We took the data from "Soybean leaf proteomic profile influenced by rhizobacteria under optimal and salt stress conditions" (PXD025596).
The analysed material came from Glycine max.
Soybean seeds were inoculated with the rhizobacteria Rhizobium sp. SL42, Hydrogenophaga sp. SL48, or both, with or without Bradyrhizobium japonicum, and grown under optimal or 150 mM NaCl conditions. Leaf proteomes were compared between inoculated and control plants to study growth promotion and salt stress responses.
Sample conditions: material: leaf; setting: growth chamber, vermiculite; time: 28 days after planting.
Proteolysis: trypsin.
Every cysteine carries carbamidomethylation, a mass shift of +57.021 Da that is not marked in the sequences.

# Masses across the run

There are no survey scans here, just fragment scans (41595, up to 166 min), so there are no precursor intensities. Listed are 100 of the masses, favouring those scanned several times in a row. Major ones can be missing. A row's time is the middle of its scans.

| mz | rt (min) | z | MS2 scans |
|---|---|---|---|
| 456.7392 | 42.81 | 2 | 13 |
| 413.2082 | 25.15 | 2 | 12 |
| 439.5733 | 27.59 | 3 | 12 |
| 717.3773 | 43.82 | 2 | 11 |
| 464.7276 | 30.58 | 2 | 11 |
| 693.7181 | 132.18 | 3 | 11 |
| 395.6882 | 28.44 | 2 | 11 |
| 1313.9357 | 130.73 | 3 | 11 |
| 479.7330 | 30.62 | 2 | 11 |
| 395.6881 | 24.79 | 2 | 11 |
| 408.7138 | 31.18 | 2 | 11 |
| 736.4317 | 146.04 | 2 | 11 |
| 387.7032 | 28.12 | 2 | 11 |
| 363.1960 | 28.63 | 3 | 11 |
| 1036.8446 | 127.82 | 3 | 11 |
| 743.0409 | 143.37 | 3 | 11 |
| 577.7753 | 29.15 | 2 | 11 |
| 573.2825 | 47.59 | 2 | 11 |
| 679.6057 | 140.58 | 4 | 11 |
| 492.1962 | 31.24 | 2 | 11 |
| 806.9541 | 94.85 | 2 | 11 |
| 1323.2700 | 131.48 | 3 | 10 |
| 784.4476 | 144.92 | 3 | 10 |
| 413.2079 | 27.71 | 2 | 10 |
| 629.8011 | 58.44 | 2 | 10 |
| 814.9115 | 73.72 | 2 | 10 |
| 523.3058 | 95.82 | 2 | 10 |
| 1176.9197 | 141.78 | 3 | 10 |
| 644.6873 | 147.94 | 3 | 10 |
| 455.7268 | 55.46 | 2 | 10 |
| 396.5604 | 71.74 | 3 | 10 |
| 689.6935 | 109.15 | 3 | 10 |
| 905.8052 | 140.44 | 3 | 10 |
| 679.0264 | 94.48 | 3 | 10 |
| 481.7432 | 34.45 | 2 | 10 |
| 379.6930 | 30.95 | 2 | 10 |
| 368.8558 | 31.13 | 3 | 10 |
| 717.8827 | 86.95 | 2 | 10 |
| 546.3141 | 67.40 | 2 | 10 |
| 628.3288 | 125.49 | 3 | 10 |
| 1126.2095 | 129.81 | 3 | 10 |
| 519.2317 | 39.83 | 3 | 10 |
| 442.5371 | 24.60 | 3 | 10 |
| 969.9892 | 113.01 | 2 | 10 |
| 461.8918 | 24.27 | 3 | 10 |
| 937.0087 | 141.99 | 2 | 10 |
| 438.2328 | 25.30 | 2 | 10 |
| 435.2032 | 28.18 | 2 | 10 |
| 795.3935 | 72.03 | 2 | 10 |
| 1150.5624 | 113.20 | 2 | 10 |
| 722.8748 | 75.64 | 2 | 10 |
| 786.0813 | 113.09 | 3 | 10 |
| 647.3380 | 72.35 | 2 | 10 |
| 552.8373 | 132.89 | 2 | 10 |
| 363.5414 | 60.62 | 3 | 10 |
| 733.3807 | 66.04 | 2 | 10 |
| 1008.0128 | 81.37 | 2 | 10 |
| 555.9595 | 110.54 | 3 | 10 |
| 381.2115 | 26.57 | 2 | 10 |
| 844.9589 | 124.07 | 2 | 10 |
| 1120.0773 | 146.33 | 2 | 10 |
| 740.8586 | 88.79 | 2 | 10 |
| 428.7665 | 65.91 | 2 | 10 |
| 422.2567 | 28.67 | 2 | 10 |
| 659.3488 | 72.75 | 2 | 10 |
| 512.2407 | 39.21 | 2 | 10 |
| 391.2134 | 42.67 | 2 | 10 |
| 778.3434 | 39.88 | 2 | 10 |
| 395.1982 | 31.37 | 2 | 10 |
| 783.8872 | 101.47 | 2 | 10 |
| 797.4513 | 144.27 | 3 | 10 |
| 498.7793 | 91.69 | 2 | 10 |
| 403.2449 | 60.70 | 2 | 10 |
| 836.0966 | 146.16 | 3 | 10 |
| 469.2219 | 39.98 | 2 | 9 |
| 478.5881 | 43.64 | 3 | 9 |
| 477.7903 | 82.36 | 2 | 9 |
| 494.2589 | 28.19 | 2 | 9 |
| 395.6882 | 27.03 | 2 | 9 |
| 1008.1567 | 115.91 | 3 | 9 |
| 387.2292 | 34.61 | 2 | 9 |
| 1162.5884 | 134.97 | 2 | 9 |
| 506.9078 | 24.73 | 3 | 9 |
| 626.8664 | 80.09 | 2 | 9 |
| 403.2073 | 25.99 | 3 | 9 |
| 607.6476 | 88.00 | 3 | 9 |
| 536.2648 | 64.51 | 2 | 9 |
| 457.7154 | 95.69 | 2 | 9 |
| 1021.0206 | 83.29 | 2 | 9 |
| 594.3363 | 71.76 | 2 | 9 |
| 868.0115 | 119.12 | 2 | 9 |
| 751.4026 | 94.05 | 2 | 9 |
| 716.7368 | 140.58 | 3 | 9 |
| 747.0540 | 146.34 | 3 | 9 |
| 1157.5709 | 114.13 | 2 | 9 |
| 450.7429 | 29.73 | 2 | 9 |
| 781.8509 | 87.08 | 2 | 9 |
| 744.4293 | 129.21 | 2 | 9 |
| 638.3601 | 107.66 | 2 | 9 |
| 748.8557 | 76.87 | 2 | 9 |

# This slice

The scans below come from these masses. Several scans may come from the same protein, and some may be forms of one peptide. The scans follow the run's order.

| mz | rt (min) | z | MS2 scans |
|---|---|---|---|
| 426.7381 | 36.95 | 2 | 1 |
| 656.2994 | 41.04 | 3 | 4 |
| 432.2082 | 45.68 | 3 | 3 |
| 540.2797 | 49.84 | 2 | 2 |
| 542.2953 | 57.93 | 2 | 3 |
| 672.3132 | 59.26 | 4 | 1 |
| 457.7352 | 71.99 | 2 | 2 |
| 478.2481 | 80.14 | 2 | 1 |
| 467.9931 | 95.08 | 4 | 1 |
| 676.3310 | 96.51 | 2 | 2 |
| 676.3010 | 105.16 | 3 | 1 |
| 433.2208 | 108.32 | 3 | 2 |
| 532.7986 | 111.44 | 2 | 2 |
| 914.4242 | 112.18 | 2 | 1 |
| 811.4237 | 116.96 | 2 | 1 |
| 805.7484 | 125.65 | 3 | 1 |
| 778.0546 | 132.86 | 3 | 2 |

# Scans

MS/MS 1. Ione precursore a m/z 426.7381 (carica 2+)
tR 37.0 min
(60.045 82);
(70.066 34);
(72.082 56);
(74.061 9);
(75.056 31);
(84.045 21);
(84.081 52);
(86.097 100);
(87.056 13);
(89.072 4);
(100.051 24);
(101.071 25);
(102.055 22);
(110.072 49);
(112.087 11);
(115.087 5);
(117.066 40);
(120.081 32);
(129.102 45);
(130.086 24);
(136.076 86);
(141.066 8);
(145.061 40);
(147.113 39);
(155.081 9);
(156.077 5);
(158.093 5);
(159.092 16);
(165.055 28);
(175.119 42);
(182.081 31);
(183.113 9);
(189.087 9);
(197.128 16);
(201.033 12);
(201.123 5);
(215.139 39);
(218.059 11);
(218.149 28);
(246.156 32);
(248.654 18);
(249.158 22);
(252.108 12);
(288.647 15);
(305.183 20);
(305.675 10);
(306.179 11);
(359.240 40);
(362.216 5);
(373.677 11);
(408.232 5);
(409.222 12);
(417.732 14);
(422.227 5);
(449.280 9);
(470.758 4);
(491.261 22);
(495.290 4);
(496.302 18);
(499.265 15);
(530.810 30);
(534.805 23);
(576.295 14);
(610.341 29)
Proposed sequence: ELNHLAR
Posterior probability: 99%
Lower-ranked matches: nothing close
What each peak is:
imm E-H2O	84.05
imm L/I	86.10
imm N	87.06
a1	102.06
imm H	110.07
imm R-NH3	112.09
y1-NH3	158.09
y1	175.12
a2	215.14
y2	246.16
y4²⁺	248.65
y5²⁺	305.68
y3	359.24
y6²⁺	362.22
precursor-H2O²⁺	417.73
y4	496.30
y5	610.34

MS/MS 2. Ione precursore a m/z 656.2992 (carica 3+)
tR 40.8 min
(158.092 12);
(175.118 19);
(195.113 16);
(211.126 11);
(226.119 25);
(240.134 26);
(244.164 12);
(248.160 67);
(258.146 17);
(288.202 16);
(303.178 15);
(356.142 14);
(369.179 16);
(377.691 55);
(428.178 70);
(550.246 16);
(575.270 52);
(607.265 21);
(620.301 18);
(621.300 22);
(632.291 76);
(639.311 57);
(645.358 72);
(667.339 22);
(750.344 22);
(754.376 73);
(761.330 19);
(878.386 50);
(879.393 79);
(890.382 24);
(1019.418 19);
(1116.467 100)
Proposed sequence: KTPQSDPPPEEEGPDDTK
Posterior probability: 90%
Lower-ranked matches: nothing close
What each peak is:
internal PP	195.11
internal PQ	226.12
y2	248.16
b7-NH3²⁺	369.18
b7²⁺	377.69
internal PQSD	428.18
y5	575.27
y11²⁺	607.27
y6	632.29
b6-H2O	639.31
b7	754.38
y7	761.33
y8	890.38
y9	1019.42
y10	1116.47

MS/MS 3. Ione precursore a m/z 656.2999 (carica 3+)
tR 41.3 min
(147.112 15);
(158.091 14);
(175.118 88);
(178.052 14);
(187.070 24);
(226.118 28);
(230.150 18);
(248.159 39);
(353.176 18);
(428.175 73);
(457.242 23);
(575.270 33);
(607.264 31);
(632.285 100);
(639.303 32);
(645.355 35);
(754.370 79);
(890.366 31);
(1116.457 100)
Same precursor as scan 2 and at about the same time. Recurring here: that scan's b7, y2, y5, y6, y8, y10 and y11²⁺.
Proposed sequence: KTPQSDPPPEEEGPDDTK
Posterior probability: 90%
Lower-ranked matches: nothing close
What each peak is:
y1	147.11
internal EG	187.07
internal PQ	226.12
b2	230.15
y2	248.16
internal PQSD	428.18
y5	575.27
y11²⁺	607.26
y6	632.29
b6-H2O	639.30
b7	754.37
y8	890.37
y10	1116.46

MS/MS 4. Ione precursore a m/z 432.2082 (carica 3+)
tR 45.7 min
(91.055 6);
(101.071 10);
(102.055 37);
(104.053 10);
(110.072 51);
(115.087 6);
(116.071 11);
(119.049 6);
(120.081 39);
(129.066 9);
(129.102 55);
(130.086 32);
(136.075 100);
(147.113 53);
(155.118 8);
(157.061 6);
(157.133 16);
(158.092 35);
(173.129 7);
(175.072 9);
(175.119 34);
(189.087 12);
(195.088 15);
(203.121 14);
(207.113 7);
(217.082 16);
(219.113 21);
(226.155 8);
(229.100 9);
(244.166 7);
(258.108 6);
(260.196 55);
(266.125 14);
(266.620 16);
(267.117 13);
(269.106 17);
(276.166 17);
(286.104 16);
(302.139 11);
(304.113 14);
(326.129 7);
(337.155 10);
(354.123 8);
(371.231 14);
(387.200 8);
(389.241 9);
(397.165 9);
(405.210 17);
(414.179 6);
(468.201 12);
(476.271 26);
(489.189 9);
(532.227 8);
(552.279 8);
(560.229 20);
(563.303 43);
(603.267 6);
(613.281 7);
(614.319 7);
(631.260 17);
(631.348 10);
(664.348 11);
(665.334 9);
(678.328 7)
Proposed sequence: YMHGAATSSELK
Posterior probability: 99%
Lower-ranked matches: nothing close
What each peak is:
internal GA-CO	101.07
imm E	102.06
imm M	104.05
imm H	110.07
internal GA	129.07
y1-H2O	129.10
y1-NH3	130.09
imm Y	136.08
y1	147.11
internal SS-H2O	157.06
internal SS	175.07
internal TS	189.09
internal HG	195.09
internal SE	217.08
y2	260.20
internal HGA	266.13
a2	267.12
internal MH	269.11
internal SSE-H2O	286.10
internal SSE	304.11
internal MHG	326.13
y3-H2O	371.23
y3	389.24
internal MHGA	397.17
y4	476.27
b4	489.19
b5	560.23
y5	563.30
a6	603.27
b6	631.26
y6	664.35

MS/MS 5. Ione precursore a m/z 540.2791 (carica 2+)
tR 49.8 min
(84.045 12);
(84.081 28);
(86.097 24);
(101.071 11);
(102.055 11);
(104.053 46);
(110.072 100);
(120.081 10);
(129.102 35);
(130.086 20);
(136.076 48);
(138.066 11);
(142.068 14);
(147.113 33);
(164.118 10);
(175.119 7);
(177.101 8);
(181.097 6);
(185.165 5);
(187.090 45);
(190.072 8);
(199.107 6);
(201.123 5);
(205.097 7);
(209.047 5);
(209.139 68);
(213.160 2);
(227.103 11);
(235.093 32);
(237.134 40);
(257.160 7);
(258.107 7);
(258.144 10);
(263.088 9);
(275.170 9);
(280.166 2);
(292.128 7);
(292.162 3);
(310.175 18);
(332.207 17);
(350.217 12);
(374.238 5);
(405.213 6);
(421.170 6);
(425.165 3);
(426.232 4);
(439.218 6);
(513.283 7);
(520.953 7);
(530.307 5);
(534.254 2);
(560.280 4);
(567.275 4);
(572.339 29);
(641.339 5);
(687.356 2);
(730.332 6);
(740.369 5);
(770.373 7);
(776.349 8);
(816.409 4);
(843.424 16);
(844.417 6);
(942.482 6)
Proposed sequence: HVLYQEYK
Posterior probability: 99%
Lower-ranked matches: nothing close
What each peak is:
imm E-H2O	84.05
imm K-NH3	84.08
imm L/I	86.10
imm Q	101.07
imm E	102.06
imm H	110.07
y1-H2O	129.10
y1-NH3	130.09
imm Y	136.08
y1	147.11
internal VL-CO	185.17
a2	209.14
internal VL	213.16
b2	237.13
internal QE	258.11
internal YQ	292.13
y2-H2O	292.16
y2	310.18
b3-H2O	332.21
b3	350.22
internal LYQ	405.21
internal YQE	421.17
y3	439.22
b4	513.28
internal LYQE	534.25
y4	567.28
b5	641.34
y5	730.33
b6	770.37
y6	843.42
y7	942.48

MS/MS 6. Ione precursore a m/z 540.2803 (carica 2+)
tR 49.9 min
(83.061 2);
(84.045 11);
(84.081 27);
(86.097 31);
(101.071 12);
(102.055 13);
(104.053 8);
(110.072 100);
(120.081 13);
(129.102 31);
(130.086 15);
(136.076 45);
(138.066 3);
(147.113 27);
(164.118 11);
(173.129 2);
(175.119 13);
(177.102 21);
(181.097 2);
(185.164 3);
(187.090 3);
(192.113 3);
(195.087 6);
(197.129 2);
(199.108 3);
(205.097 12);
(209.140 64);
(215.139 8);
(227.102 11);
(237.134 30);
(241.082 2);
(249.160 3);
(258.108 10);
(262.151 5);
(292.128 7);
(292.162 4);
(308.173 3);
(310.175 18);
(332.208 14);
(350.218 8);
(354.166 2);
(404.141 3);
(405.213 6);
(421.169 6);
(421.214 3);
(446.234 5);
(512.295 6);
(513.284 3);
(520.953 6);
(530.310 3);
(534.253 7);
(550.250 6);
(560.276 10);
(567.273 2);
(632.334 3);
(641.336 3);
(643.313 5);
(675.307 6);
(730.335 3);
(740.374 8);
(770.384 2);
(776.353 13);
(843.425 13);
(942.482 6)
The same precursor as scan 5 and at about the same time. Recurring here: that scan's b5, b6, y1, y2, y4, y5, y6 and y7.
Proposed sequence: HVLYQEYK
Posterior probability: 99%
Lower-ranked matches: nothing close
What each peak is:
imm E-H2O	84.05
imm K-NH3	84.08
imm L/I	86.10
imm Q	101.07
imm E	102.06
imm H	110.07
y1-H2O	129.10
y1-NH3	130.09
imm Y	136.08
y1	147.11
a2	209.14
b2	237.13
internal QE	258.11
internal YQ	292.13
y2	310.18
b3-H2O	332.21
b3	350.22
internal LYQ	405.21
internal YQE	421.17
y3-H2O	421.21
b4	513.28
internal LYQE	534.25
y4-NH3	550.25
y4	567.27
b5	641.34
y5	730.34
b6	770.38
y6	843.43
y7	942.48

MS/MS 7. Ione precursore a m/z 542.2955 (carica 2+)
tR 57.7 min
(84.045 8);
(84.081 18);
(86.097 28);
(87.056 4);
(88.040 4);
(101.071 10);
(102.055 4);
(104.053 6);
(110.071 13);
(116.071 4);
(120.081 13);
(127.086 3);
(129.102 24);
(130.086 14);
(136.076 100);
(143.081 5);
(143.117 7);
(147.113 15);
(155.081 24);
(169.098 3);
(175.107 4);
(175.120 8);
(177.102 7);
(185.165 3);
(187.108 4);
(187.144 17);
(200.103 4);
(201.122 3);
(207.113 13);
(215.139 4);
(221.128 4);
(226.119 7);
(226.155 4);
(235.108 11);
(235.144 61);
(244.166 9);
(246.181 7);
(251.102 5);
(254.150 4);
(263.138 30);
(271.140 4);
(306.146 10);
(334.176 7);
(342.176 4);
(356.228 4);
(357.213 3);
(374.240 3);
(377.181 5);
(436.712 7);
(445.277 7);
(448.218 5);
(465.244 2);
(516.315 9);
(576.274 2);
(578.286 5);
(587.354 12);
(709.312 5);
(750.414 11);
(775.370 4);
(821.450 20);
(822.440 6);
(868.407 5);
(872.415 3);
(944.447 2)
Proposed sequence: VYAYAAAQVK
Posterior probability: 99%
Lower-ranked matches: nothing close
What each peak is:
imm Q-NH3	84.05
imm K-NH3	84.08
imm Q	101.07
y1-H2O	129.10
y1-NH3	130.09
imm Y	136.08
internal AA	143.08
y1	147.11
internal AQ	200.10
internal YA-CO	207.11
internal YA	235.11
a2	235.14
y2	246.18
b2	263.14
internal AAQ	271.14
internal AYA	306.15
b3	334.18
internal AAAQ	342.18
y3-H2O	356.23
y3-NH3	357.21
y3	374.24
internal AYAA	377.18
y4	445.28
y5	516.32
y6	587.35
y7	750.41
y8	821.45

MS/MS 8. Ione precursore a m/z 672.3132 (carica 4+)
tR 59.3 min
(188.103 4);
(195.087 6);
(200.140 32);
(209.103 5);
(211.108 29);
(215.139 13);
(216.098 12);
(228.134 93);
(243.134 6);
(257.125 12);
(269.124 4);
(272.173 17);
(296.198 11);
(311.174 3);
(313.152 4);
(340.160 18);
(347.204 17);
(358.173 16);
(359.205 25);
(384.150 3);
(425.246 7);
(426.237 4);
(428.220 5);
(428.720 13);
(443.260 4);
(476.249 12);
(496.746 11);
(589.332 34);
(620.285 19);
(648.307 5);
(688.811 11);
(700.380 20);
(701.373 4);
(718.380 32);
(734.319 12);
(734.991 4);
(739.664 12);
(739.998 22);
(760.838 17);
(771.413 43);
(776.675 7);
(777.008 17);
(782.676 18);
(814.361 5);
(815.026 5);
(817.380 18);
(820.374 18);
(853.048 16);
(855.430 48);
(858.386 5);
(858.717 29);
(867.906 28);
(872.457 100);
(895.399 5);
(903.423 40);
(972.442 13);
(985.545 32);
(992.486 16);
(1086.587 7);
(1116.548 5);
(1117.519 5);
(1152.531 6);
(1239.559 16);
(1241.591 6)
Proposed sequence: LNIECNHATLSGHSCHHELETAR
Posterior probability: 99%
Lower-ranked matches: nothing close
What each peak is:
internal GH	195.09
a2	200.14
internal HA	209.10
b2-NH3	211.11
internal TL	215.14
b2	228.13
internal IE	243.13
y3	347.20
y7²⁺	428.22
y4	476.25
y8²⁺	496.75
y5	589.33
y10²⁺	620.29
y17³⁺	648.31
y11²⁺	688.81
y6	718.38
y19³⁺	739.66
y19³⁺ iso1	740.00
y13²⁺	760.84
y20³⁺	782.68
b21³⁺	814.36
y14²⁺	817.38
y21³⁺	820.37
y7	855.43
y22³⁺	858.39
y15²⁺	867.91
y16²⁺	903.42
y8	992.49
y9	1152.53
y10	1239.56

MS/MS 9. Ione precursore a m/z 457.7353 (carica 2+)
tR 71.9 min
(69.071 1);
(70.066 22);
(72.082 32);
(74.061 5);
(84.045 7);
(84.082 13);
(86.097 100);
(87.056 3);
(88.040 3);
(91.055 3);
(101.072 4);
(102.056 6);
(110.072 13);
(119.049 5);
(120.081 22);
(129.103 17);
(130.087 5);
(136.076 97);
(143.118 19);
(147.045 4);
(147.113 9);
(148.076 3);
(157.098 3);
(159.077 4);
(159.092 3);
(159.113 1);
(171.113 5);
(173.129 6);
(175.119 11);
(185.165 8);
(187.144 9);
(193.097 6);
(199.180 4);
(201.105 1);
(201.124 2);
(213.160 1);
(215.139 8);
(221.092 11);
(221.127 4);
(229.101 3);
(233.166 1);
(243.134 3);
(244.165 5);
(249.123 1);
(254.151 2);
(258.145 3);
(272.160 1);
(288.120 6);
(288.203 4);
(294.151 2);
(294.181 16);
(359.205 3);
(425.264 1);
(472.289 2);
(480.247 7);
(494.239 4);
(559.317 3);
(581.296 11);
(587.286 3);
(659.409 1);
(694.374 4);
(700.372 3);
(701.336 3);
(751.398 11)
Proposed sequence: YGLTGEFK
Posterior probability: 99%
Lower-ranked matches: nothing close
What each peak is:
imm T	74.06
imm E-H2O	84.05
imm K-NH3	84.08
imm L/I	86.10
imm E	102.06
imm F	120.08
y1-H2O	129.10
y1-NH3	130.09
imm Y	136.08
internal GL-CO	143.12
y1	147.11
internal TG	159.08
internal GL	171.11
internal LT-CO	187.14
a2	193.10
internal LT	215.14
b2	221.09
internal GLT-H2O	254.15
internal GLT	272.16
internal TGE	288.12
y2	294.18
y4	480.25
y5	581.30
y6	694.37
y7	751.40

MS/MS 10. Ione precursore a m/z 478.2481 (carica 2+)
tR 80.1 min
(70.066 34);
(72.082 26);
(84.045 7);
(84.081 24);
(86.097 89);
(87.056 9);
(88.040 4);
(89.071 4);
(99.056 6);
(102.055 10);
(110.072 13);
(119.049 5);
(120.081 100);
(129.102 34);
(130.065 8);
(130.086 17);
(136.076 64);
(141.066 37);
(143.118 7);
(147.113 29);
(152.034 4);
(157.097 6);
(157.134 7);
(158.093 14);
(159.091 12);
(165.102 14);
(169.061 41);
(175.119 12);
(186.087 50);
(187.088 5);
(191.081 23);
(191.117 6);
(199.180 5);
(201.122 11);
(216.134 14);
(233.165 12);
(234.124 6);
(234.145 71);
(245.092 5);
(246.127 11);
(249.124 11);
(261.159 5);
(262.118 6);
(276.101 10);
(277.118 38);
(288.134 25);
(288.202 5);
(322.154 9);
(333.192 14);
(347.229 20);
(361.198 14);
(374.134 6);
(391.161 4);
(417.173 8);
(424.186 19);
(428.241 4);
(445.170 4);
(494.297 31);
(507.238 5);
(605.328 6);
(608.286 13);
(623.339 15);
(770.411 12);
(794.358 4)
Proposed sequence: ANFEFISK
Posterior probability: 99%
Lower-ranked matches: nothing close
What each peak is:
imm E-H2O	84.05
imm K-NH3	84.08
imm L/I	86.10
imm N	87.06
imm E	102.06
imm F	120.08
y1-H2O	129.10
y1-NH3	130.09
y1	147.11
a2	158.09
b2-NH3	169.06
b2	186.09
b2 iso1	187.09
internal IS	201.12
y2-H2O	216.13
internal FI-CO	233.17
internal NF-CO	234.12
y2	234.15
internal FE-CO	249.12
internal FI	261.16
internal NF	262.12
internal FE	277.12
y3	347.23
internal NFE	391.16
internal FEF	424.19
b4-NH3	445.17
y4	494.30
y5-H2O	605.33
y5	623.34
y6	770.41

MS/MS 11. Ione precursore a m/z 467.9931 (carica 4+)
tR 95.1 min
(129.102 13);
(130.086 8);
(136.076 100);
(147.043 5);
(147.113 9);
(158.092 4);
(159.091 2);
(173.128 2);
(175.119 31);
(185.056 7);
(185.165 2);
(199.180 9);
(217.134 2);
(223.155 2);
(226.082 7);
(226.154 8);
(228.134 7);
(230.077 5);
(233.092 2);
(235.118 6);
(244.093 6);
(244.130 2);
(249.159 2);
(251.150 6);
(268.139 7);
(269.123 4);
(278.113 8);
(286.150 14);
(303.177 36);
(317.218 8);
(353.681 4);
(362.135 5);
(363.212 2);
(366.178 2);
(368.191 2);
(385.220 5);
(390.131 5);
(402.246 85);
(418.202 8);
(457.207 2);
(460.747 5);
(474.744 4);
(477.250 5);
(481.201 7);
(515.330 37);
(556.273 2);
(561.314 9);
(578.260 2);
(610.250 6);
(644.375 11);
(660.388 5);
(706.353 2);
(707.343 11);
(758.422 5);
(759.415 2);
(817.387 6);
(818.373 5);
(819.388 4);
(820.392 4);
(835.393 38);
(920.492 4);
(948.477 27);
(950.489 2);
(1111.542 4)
Proposed sequence: KPHLDDEIYNELVQR
Posterior probability: 99%
Lower-ranked matches: nothing close
What each peak is:
imm Y	136.08
y1-NH3	158.09
y1	175.12
internal HL-CO	223.16
internal NE-H2O	226.08
b2	226.15
internal VQ	228.13
internal PH	235.12
internal NE	244.09
internal HL	251.15
internal YN	278.11
y2-NH3	286.15
y2	303.18
b6²⁺	353.68
b3	363.21
internal HLD	366.18
y3-NH3	385.22
y3	402.25
b7²⁺	418.20
b8²⁺	474.74
internal HLDD	481.20
y4	515.33
b9²⁺	556.27
internal PHLDD	578.26
y5	644.38
b6	706.35
y6	758.42
b7-H2O	817.39
b7-NH3	818.37
b7	835.39
b8	948.48
b9	1111.54

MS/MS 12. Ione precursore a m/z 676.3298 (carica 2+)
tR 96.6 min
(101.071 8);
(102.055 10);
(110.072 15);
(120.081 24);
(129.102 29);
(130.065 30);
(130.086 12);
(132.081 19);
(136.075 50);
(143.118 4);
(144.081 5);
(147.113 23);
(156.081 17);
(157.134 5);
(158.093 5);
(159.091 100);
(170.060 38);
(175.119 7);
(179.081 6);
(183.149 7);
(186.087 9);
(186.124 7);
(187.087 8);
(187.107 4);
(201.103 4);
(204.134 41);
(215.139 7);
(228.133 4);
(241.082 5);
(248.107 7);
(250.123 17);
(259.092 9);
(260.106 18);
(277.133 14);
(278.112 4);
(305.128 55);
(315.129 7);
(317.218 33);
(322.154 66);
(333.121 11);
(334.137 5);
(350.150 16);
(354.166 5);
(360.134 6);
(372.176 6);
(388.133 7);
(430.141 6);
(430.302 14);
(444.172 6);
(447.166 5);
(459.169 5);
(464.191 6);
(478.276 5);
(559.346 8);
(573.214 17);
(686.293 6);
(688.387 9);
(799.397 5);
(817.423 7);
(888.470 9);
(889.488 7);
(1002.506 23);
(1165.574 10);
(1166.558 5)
Proposed sequence: WYNAEEEILGK
Posterior probability: 99%
Lower-ranked matches: nothing close
What each peak is:
imm E	102.06
y1-H2O	129.10
y1-NH3	130.09
imm Y	136.08
y1	147.11
internal NA-CO	158.09
imm W	159.09
internal NA	186.09
y2-H2O	186.12
y2-NH3	187.11
y2	204.13
internal EE-H2O	241.08
internal EE	259.09
internal YN	278.11
internal NAE	315.13
y3	317.22
a2	322.15
b2	350.15
internal EEI-H2O	354.17
internal EEI	372.18
internal EEE	388.13
y4	430.30
internal NAEE	444.17
b3-NH3	447.17
internal AEEE	459.17
b3	464.19
y5	559.35
y6	688.39
y7	817.42
y8	888.47
y9	1002.51
y10	1165.57

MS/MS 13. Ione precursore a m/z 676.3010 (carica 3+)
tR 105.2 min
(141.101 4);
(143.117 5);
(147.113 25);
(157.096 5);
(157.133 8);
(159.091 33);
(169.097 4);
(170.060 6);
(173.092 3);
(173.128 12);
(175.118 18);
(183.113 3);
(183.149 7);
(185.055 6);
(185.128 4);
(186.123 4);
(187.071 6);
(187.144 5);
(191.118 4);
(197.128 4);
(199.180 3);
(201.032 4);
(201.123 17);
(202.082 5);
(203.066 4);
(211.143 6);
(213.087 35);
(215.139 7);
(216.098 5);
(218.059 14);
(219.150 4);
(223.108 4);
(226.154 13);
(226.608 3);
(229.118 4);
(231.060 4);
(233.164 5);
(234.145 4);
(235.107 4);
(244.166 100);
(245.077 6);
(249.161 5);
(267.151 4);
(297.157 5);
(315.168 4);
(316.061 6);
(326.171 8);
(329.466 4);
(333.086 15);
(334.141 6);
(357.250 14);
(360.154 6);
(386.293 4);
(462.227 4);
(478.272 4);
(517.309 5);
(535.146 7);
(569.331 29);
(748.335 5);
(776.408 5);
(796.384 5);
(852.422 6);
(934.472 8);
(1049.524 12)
Proposed sequence: CGDSDEWKGEFFPDIPK
Posterior probability: 99%
Lower-ranked matches: nothing close
What each peak is:
y1	147.11
imm W	159.09
internal IP-CO	183.15
internal DS-H2O	185.06
internal KG	186.12
internal GE	187.07
internal DI-CO	201.12
internal DS	203.07
internal IP	211.14
internal PD	213.09
b2	218.06
y2-H2O	226.15
internal DI	229.12
y2	244.17
internal DE	245.08
internal KGE-H2O	297.16
internal KGE	315.17
internal PDI	326.17
b3	333.09
internal GEF	334.14
y3	357.25
internal FPD	360.15
b5	535.15
y5	569.33
y9	1049.52

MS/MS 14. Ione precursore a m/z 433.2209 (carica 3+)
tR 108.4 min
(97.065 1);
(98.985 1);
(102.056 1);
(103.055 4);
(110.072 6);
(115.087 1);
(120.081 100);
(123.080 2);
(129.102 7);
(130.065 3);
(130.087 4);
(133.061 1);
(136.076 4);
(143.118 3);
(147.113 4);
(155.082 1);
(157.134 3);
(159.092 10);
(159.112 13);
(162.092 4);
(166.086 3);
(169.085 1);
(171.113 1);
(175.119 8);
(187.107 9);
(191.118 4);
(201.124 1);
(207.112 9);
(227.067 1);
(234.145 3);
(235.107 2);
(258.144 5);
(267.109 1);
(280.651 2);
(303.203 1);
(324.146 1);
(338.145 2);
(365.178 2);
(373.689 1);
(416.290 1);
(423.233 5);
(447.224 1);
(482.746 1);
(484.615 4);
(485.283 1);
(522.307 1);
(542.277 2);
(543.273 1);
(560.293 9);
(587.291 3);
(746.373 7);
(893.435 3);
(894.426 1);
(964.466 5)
Proposed sequence: FSVAFWHTFR
Posterior probability: 99%
Lower-ranked matches: nothing close
What each peak is:
imm H	110.07
imm F	120.08
internal VA-CO	143.12
imm W	159.09
internal SV-CO	159.11
internal VA	171.11
y1	175.12
internal SV	187.11
a2	207.11
b2	235.11
internal SVA	258.14
y4²⁺	280.65
internal WH	324.15
y5-NH3²⁺	365.18
y5²⁺	373.69
y3	423.23
y6²⁺	447.22
y7²⁺	482.75
y4-H2O	542.28
y4-NH3	543.27
y4	560.29
y5	746.37
y6	893.44
y7	964.47

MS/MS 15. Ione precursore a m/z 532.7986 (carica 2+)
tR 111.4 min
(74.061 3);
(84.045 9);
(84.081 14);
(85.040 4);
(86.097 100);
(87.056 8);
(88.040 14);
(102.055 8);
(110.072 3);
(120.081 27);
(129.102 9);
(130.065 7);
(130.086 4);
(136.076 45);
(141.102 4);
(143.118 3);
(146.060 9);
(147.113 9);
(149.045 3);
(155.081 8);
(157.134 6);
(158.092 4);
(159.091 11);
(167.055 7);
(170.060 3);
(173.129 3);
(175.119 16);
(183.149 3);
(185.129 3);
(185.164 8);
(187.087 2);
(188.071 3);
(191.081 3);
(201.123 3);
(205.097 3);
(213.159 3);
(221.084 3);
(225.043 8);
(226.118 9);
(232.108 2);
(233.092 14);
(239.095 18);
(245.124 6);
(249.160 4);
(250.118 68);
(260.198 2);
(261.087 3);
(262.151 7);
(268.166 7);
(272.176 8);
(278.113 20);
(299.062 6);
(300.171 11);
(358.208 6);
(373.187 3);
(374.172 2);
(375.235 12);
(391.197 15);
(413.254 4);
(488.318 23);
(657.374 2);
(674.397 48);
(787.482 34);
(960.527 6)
Proposed sequence: NYLWILSR
Posterior probability: 99%
Lower-ranked matches: nothing close
What each peak is:
imm L/I	86.10
a1	87.06
imm Y	136.08
y1-NH3	158.09
imm W	159.09
internal LS-CO	173.13
y1	175.12
internal LS	201.12
y2-NH3	245.12
a2	250.12
b2-NH3	261.09
y2	262.15
internal LW-CO	272.18
b2	278.11
internal LW	300.17
y3-NH3	358.21
b3-H2O	373.19
b3-NH3	374.17
y3	375.24
b3	391.20
internal LWI	413.25
y4	488.32
y5-NH3	657.37
y5	674.40
y6	787.48

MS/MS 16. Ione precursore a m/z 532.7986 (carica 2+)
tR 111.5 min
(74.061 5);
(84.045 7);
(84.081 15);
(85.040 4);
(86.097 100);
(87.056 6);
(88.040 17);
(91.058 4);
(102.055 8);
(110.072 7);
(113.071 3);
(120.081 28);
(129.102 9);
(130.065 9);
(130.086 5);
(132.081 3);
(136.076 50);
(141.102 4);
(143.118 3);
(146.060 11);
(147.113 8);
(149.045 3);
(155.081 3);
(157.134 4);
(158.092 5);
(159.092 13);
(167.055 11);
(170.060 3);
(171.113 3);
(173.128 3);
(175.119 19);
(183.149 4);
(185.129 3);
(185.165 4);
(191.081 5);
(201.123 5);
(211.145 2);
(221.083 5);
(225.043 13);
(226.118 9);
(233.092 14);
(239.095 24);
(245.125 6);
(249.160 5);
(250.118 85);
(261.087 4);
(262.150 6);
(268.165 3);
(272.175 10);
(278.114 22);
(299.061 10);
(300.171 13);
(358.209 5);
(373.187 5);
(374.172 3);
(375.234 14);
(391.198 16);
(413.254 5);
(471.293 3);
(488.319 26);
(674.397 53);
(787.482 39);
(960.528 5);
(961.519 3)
The same precursor as scan 15 and at about the same time. Recurring here: scan 15's b2, b3, y1, y2, y3, y4, y5 and y6.
Proposed sequence: NYLWILSR
Posterior probability: 99%
Lower-ranked matches: nothing close
What each peak is:
imm L/I	86.10
a1	87.06
imm Y	136.08
y1-NH3	158.09
imm W	159.09
internal LS-CO	173.13
y1	175.12
internal LS	201.12
y2-NH3	245.13
a2	250.12
b2-NH3	261.09
y2	262.15
internal LW-CO	272.18
b2	278.11
internal LW	300.17
y3-NH3	358.21
b3-H2O	373.19
b3-NH3	374.17
y3	375.23
b3	391.20
internal LWI	413.25
y4-NH3	471.29
y4	488.32
y5	674.40
y6	787.48

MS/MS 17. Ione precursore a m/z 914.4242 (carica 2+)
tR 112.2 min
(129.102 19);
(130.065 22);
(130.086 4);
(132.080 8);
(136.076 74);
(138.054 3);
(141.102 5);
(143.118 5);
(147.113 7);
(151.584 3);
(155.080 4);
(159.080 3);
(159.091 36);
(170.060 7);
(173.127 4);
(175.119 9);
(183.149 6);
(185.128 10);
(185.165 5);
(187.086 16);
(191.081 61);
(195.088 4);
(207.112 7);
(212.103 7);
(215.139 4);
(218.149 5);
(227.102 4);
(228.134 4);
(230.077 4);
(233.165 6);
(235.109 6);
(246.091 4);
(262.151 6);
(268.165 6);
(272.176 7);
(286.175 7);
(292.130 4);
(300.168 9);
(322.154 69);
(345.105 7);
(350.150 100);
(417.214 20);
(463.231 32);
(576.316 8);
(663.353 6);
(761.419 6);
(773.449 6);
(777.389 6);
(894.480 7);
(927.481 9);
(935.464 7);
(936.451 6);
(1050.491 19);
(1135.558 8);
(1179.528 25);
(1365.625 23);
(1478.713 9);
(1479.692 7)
Proposed sequence: YWLWEDGTNSLNMAK
Posterior probability: 99%
Lower-ranked matches: nothing close
What each peak is:
y1-H2O	129.10
y1-NH3	130.09
imm Y	136.08
y1	147.11
imm W	159.09
y2	218.15
internal LN	228.13
internal NM	246.09
internal WL-CO	272.18
internal WL	300.17
a2	322.15
b2	350.15
b3	463.23
y5	576.32
y6	663.35
y7	777.39
y9	935.46
y10	1050.49
y11	1179.53
b11	1365.63
y13	1478.71

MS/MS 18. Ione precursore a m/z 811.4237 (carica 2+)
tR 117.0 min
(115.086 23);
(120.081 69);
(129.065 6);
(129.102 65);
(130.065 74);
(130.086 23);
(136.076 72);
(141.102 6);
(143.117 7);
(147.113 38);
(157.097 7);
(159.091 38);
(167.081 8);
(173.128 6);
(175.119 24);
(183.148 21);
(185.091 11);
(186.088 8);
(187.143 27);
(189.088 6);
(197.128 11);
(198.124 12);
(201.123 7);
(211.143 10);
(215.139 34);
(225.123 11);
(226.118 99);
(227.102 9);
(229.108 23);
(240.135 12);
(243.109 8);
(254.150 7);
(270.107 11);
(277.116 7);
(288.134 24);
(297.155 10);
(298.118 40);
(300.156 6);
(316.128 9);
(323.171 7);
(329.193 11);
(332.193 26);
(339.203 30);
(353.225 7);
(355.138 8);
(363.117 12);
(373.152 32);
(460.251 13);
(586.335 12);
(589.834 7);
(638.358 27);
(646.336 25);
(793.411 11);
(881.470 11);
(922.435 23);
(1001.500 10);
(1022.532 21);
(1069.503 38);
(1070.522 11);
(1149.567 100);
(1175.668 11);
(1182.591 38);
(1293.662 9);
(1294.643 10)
Proposed sequence: LTPQLFEFWQGQK
Posterior probability: 99%
Lower-ranked matches: nothing close
What each peak is:
imm F	120.08
y1-H2O	129.10
y1-NH3	130.09
y1	147.11
imm W	159.09
a2	187.14
b2-H2O	197.13
b2	215.14
y3	332.19
internal PQL	339.20
y4	460.25
y5	646.34
y6	793.41
y7	922.44
y8	1069.50
y9	1182.59

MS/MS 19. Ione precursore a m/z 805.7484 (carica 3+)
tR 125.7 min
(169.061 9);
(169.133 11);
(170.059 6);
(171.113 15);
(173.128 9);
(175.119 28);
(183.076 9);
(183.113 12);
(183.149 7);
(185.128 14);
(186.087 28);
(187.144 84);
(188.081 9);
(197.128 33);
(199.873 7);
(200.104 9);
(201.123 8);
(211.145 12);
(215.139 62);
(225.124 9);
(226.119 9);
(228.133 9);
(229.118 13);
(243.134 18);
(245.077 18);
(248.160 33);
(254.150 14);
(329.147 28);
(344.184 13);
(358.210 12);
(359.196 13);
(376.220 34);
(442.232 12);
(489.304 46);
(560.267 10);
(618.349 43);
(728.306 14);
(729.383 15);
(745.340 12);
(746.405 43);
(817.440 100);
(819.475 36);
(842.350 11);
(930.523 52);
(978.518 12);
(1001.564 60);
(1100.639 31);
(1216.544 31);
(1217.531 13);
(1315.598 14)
Proposed sequence: TLEESNANLDEVVALAQELQTK
Posterior probability: 99%
Lower-ranked matches: nothing close
What each peak is:
internal VA	171.11
internal AL	185.13
internal NA	186.09
a2	187.14
b2-H2O	197.13
internal AQ	200.10
internal LD-CO	201.12
b2	215.14
internal LE-H2O	225.12
internal NL	228.13
internal LD	229.12
internal LE	243.13
internal DE	245.08
y2	248.16
internal AQE	329.15
b3	344.18
y3-H2O	358.21
y3-NH3	359.20
y3	376.22
internal LAQE	442.23
y4	489.30
b5	560.27
y5	618.35
b7-NH3	728.31
y6-NH3	729.38
b7	745.34
y6	746.41
y7	817.44
b8-NH3	842.35
y8	930.52
y9	1001.56
y10	1100.64
b11	1216.54
b12	1315.60

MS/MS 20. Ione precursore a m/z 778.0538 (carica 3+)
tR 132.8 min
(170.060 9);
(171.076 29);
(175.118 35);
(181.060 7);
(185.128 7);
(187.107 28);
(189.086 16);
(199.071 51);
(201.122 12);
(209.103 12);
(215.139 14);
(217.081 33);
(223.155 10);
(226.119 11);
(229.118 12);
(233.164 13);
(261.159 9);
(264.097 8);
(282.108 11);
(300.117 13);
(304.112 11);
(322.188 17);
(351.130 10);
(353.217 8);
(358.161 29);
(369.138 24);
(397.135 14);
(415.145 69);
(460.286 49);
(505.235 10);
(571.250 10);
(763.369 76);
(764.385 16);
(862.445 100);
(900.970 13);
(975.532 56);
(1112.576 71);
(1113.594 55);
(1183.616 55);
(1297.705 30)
Proposed sequence: ESTDVEDLFIAHIVGMDTLAR
Posterior probability: 90%
Lower-ranked matches: nothing close
What each peak is:
y1	175.12
internal IA	185.13
a2	189.09
b2-H2O	199.07
internal VE-CO	201.12
internal AH	209.10
internal TL	215.14
b2	217.08
internal VE	229.12
internal LF-CO	233.16
internal LF	261.16
b3-H2O	300.12
internal STD	304.11
internal IAH	322.19
internal EDL	358.16
b4-H2O	415.15
y4	460.29
y7	763.37
y8	862.45
y16²⁺	900.97
y9	975.53
y10	1112.58
y11	1183.62

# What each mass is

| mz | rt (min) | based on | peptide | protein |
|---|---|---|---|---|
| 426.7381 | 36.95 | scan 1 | ELNHLAR | Xylose isomerase (I1MSU1) |
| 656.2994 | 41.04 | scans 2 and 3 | KTPQSDPPPEEEGPDDTK | TIL |
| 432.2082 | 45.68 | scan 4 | YMHGAATSSELK | Xylose isomerase (I1MSU1) |
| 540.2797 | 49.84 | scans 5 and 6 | HVLYQEYK | NAD(P)H-hydrate epimerase (I1JV54) |
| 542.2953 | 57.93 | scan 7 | VYAYAAAQVK | Xylose isomerase (I1MSU1) |
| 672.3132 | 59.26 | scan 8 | LNIECNHATLSGHSCHHELETAR | Xylose isomerase (I1MSU1) |
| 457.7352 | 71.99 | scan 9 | YGLTGEFK | Xylose isomerase (I1MSU1) |
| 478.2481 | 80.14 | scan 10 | ANFEFISK | Xylose isomerase (I1MSU1) |
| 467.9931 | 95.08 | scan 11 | KPHLDDEIYNELVQR | TIL |
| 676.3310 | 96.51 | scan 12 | WYNAEEEILGK | Xylose isomerase (I1MSU1) |
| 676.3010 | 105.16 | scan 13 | CGDSDEWKGEFFPDIPK | Xylose isomerase (I1MSU1) |
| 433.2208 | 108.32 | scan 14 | FSVAFWHTFR | Xylose isomerase (I1MSU1) |
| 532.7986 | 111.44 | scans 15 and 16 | NYLWILSR | TIL |
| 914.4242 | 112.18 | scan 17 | YWLWEDGTNSLNMAK | Xylose isomerase (I1MSU1) |
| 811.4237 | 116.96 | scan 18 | LTPQLFEFWQGQK | NAD(P)H-hydrate epimerase (I1JV54) |
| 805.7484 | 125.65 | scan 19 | TLEESNANLDEVVALAQELQTK | Xylose isomerase (I1MSU1) |
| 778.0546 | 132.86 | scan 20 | ESTDVEDLFIAHIVGMDTLAR | Xylose isomerase (I1MSU1) |

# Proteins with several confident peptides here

- Scans 1, 4, 7, 8, 9, 10, 12, 13, 14, 17, 19 and 20: 12 peptides of Xylose isomerase (LOC100804624, I1MSU1). These scans cover residues 38-54, 70-80, 88-97, 110-124, 129-136, 155-176, 194-215, 249-255, 301-331 and 389-409 of its 480 residues.
- Scans 2, 3, 11, 15 and 16: 3 peptides of Temperature-induced lipocalin (TIL, Q38JD2). These scans cover residues 121-143 and 156-173 of its 184 residues.
- Scans 5, 6 and 18: 2 peptides of NAD(P)H-hydrate epimerase (LOC100795497, I1JV54). These scans cover residues 481-488 and 511-523 of its 550 residues.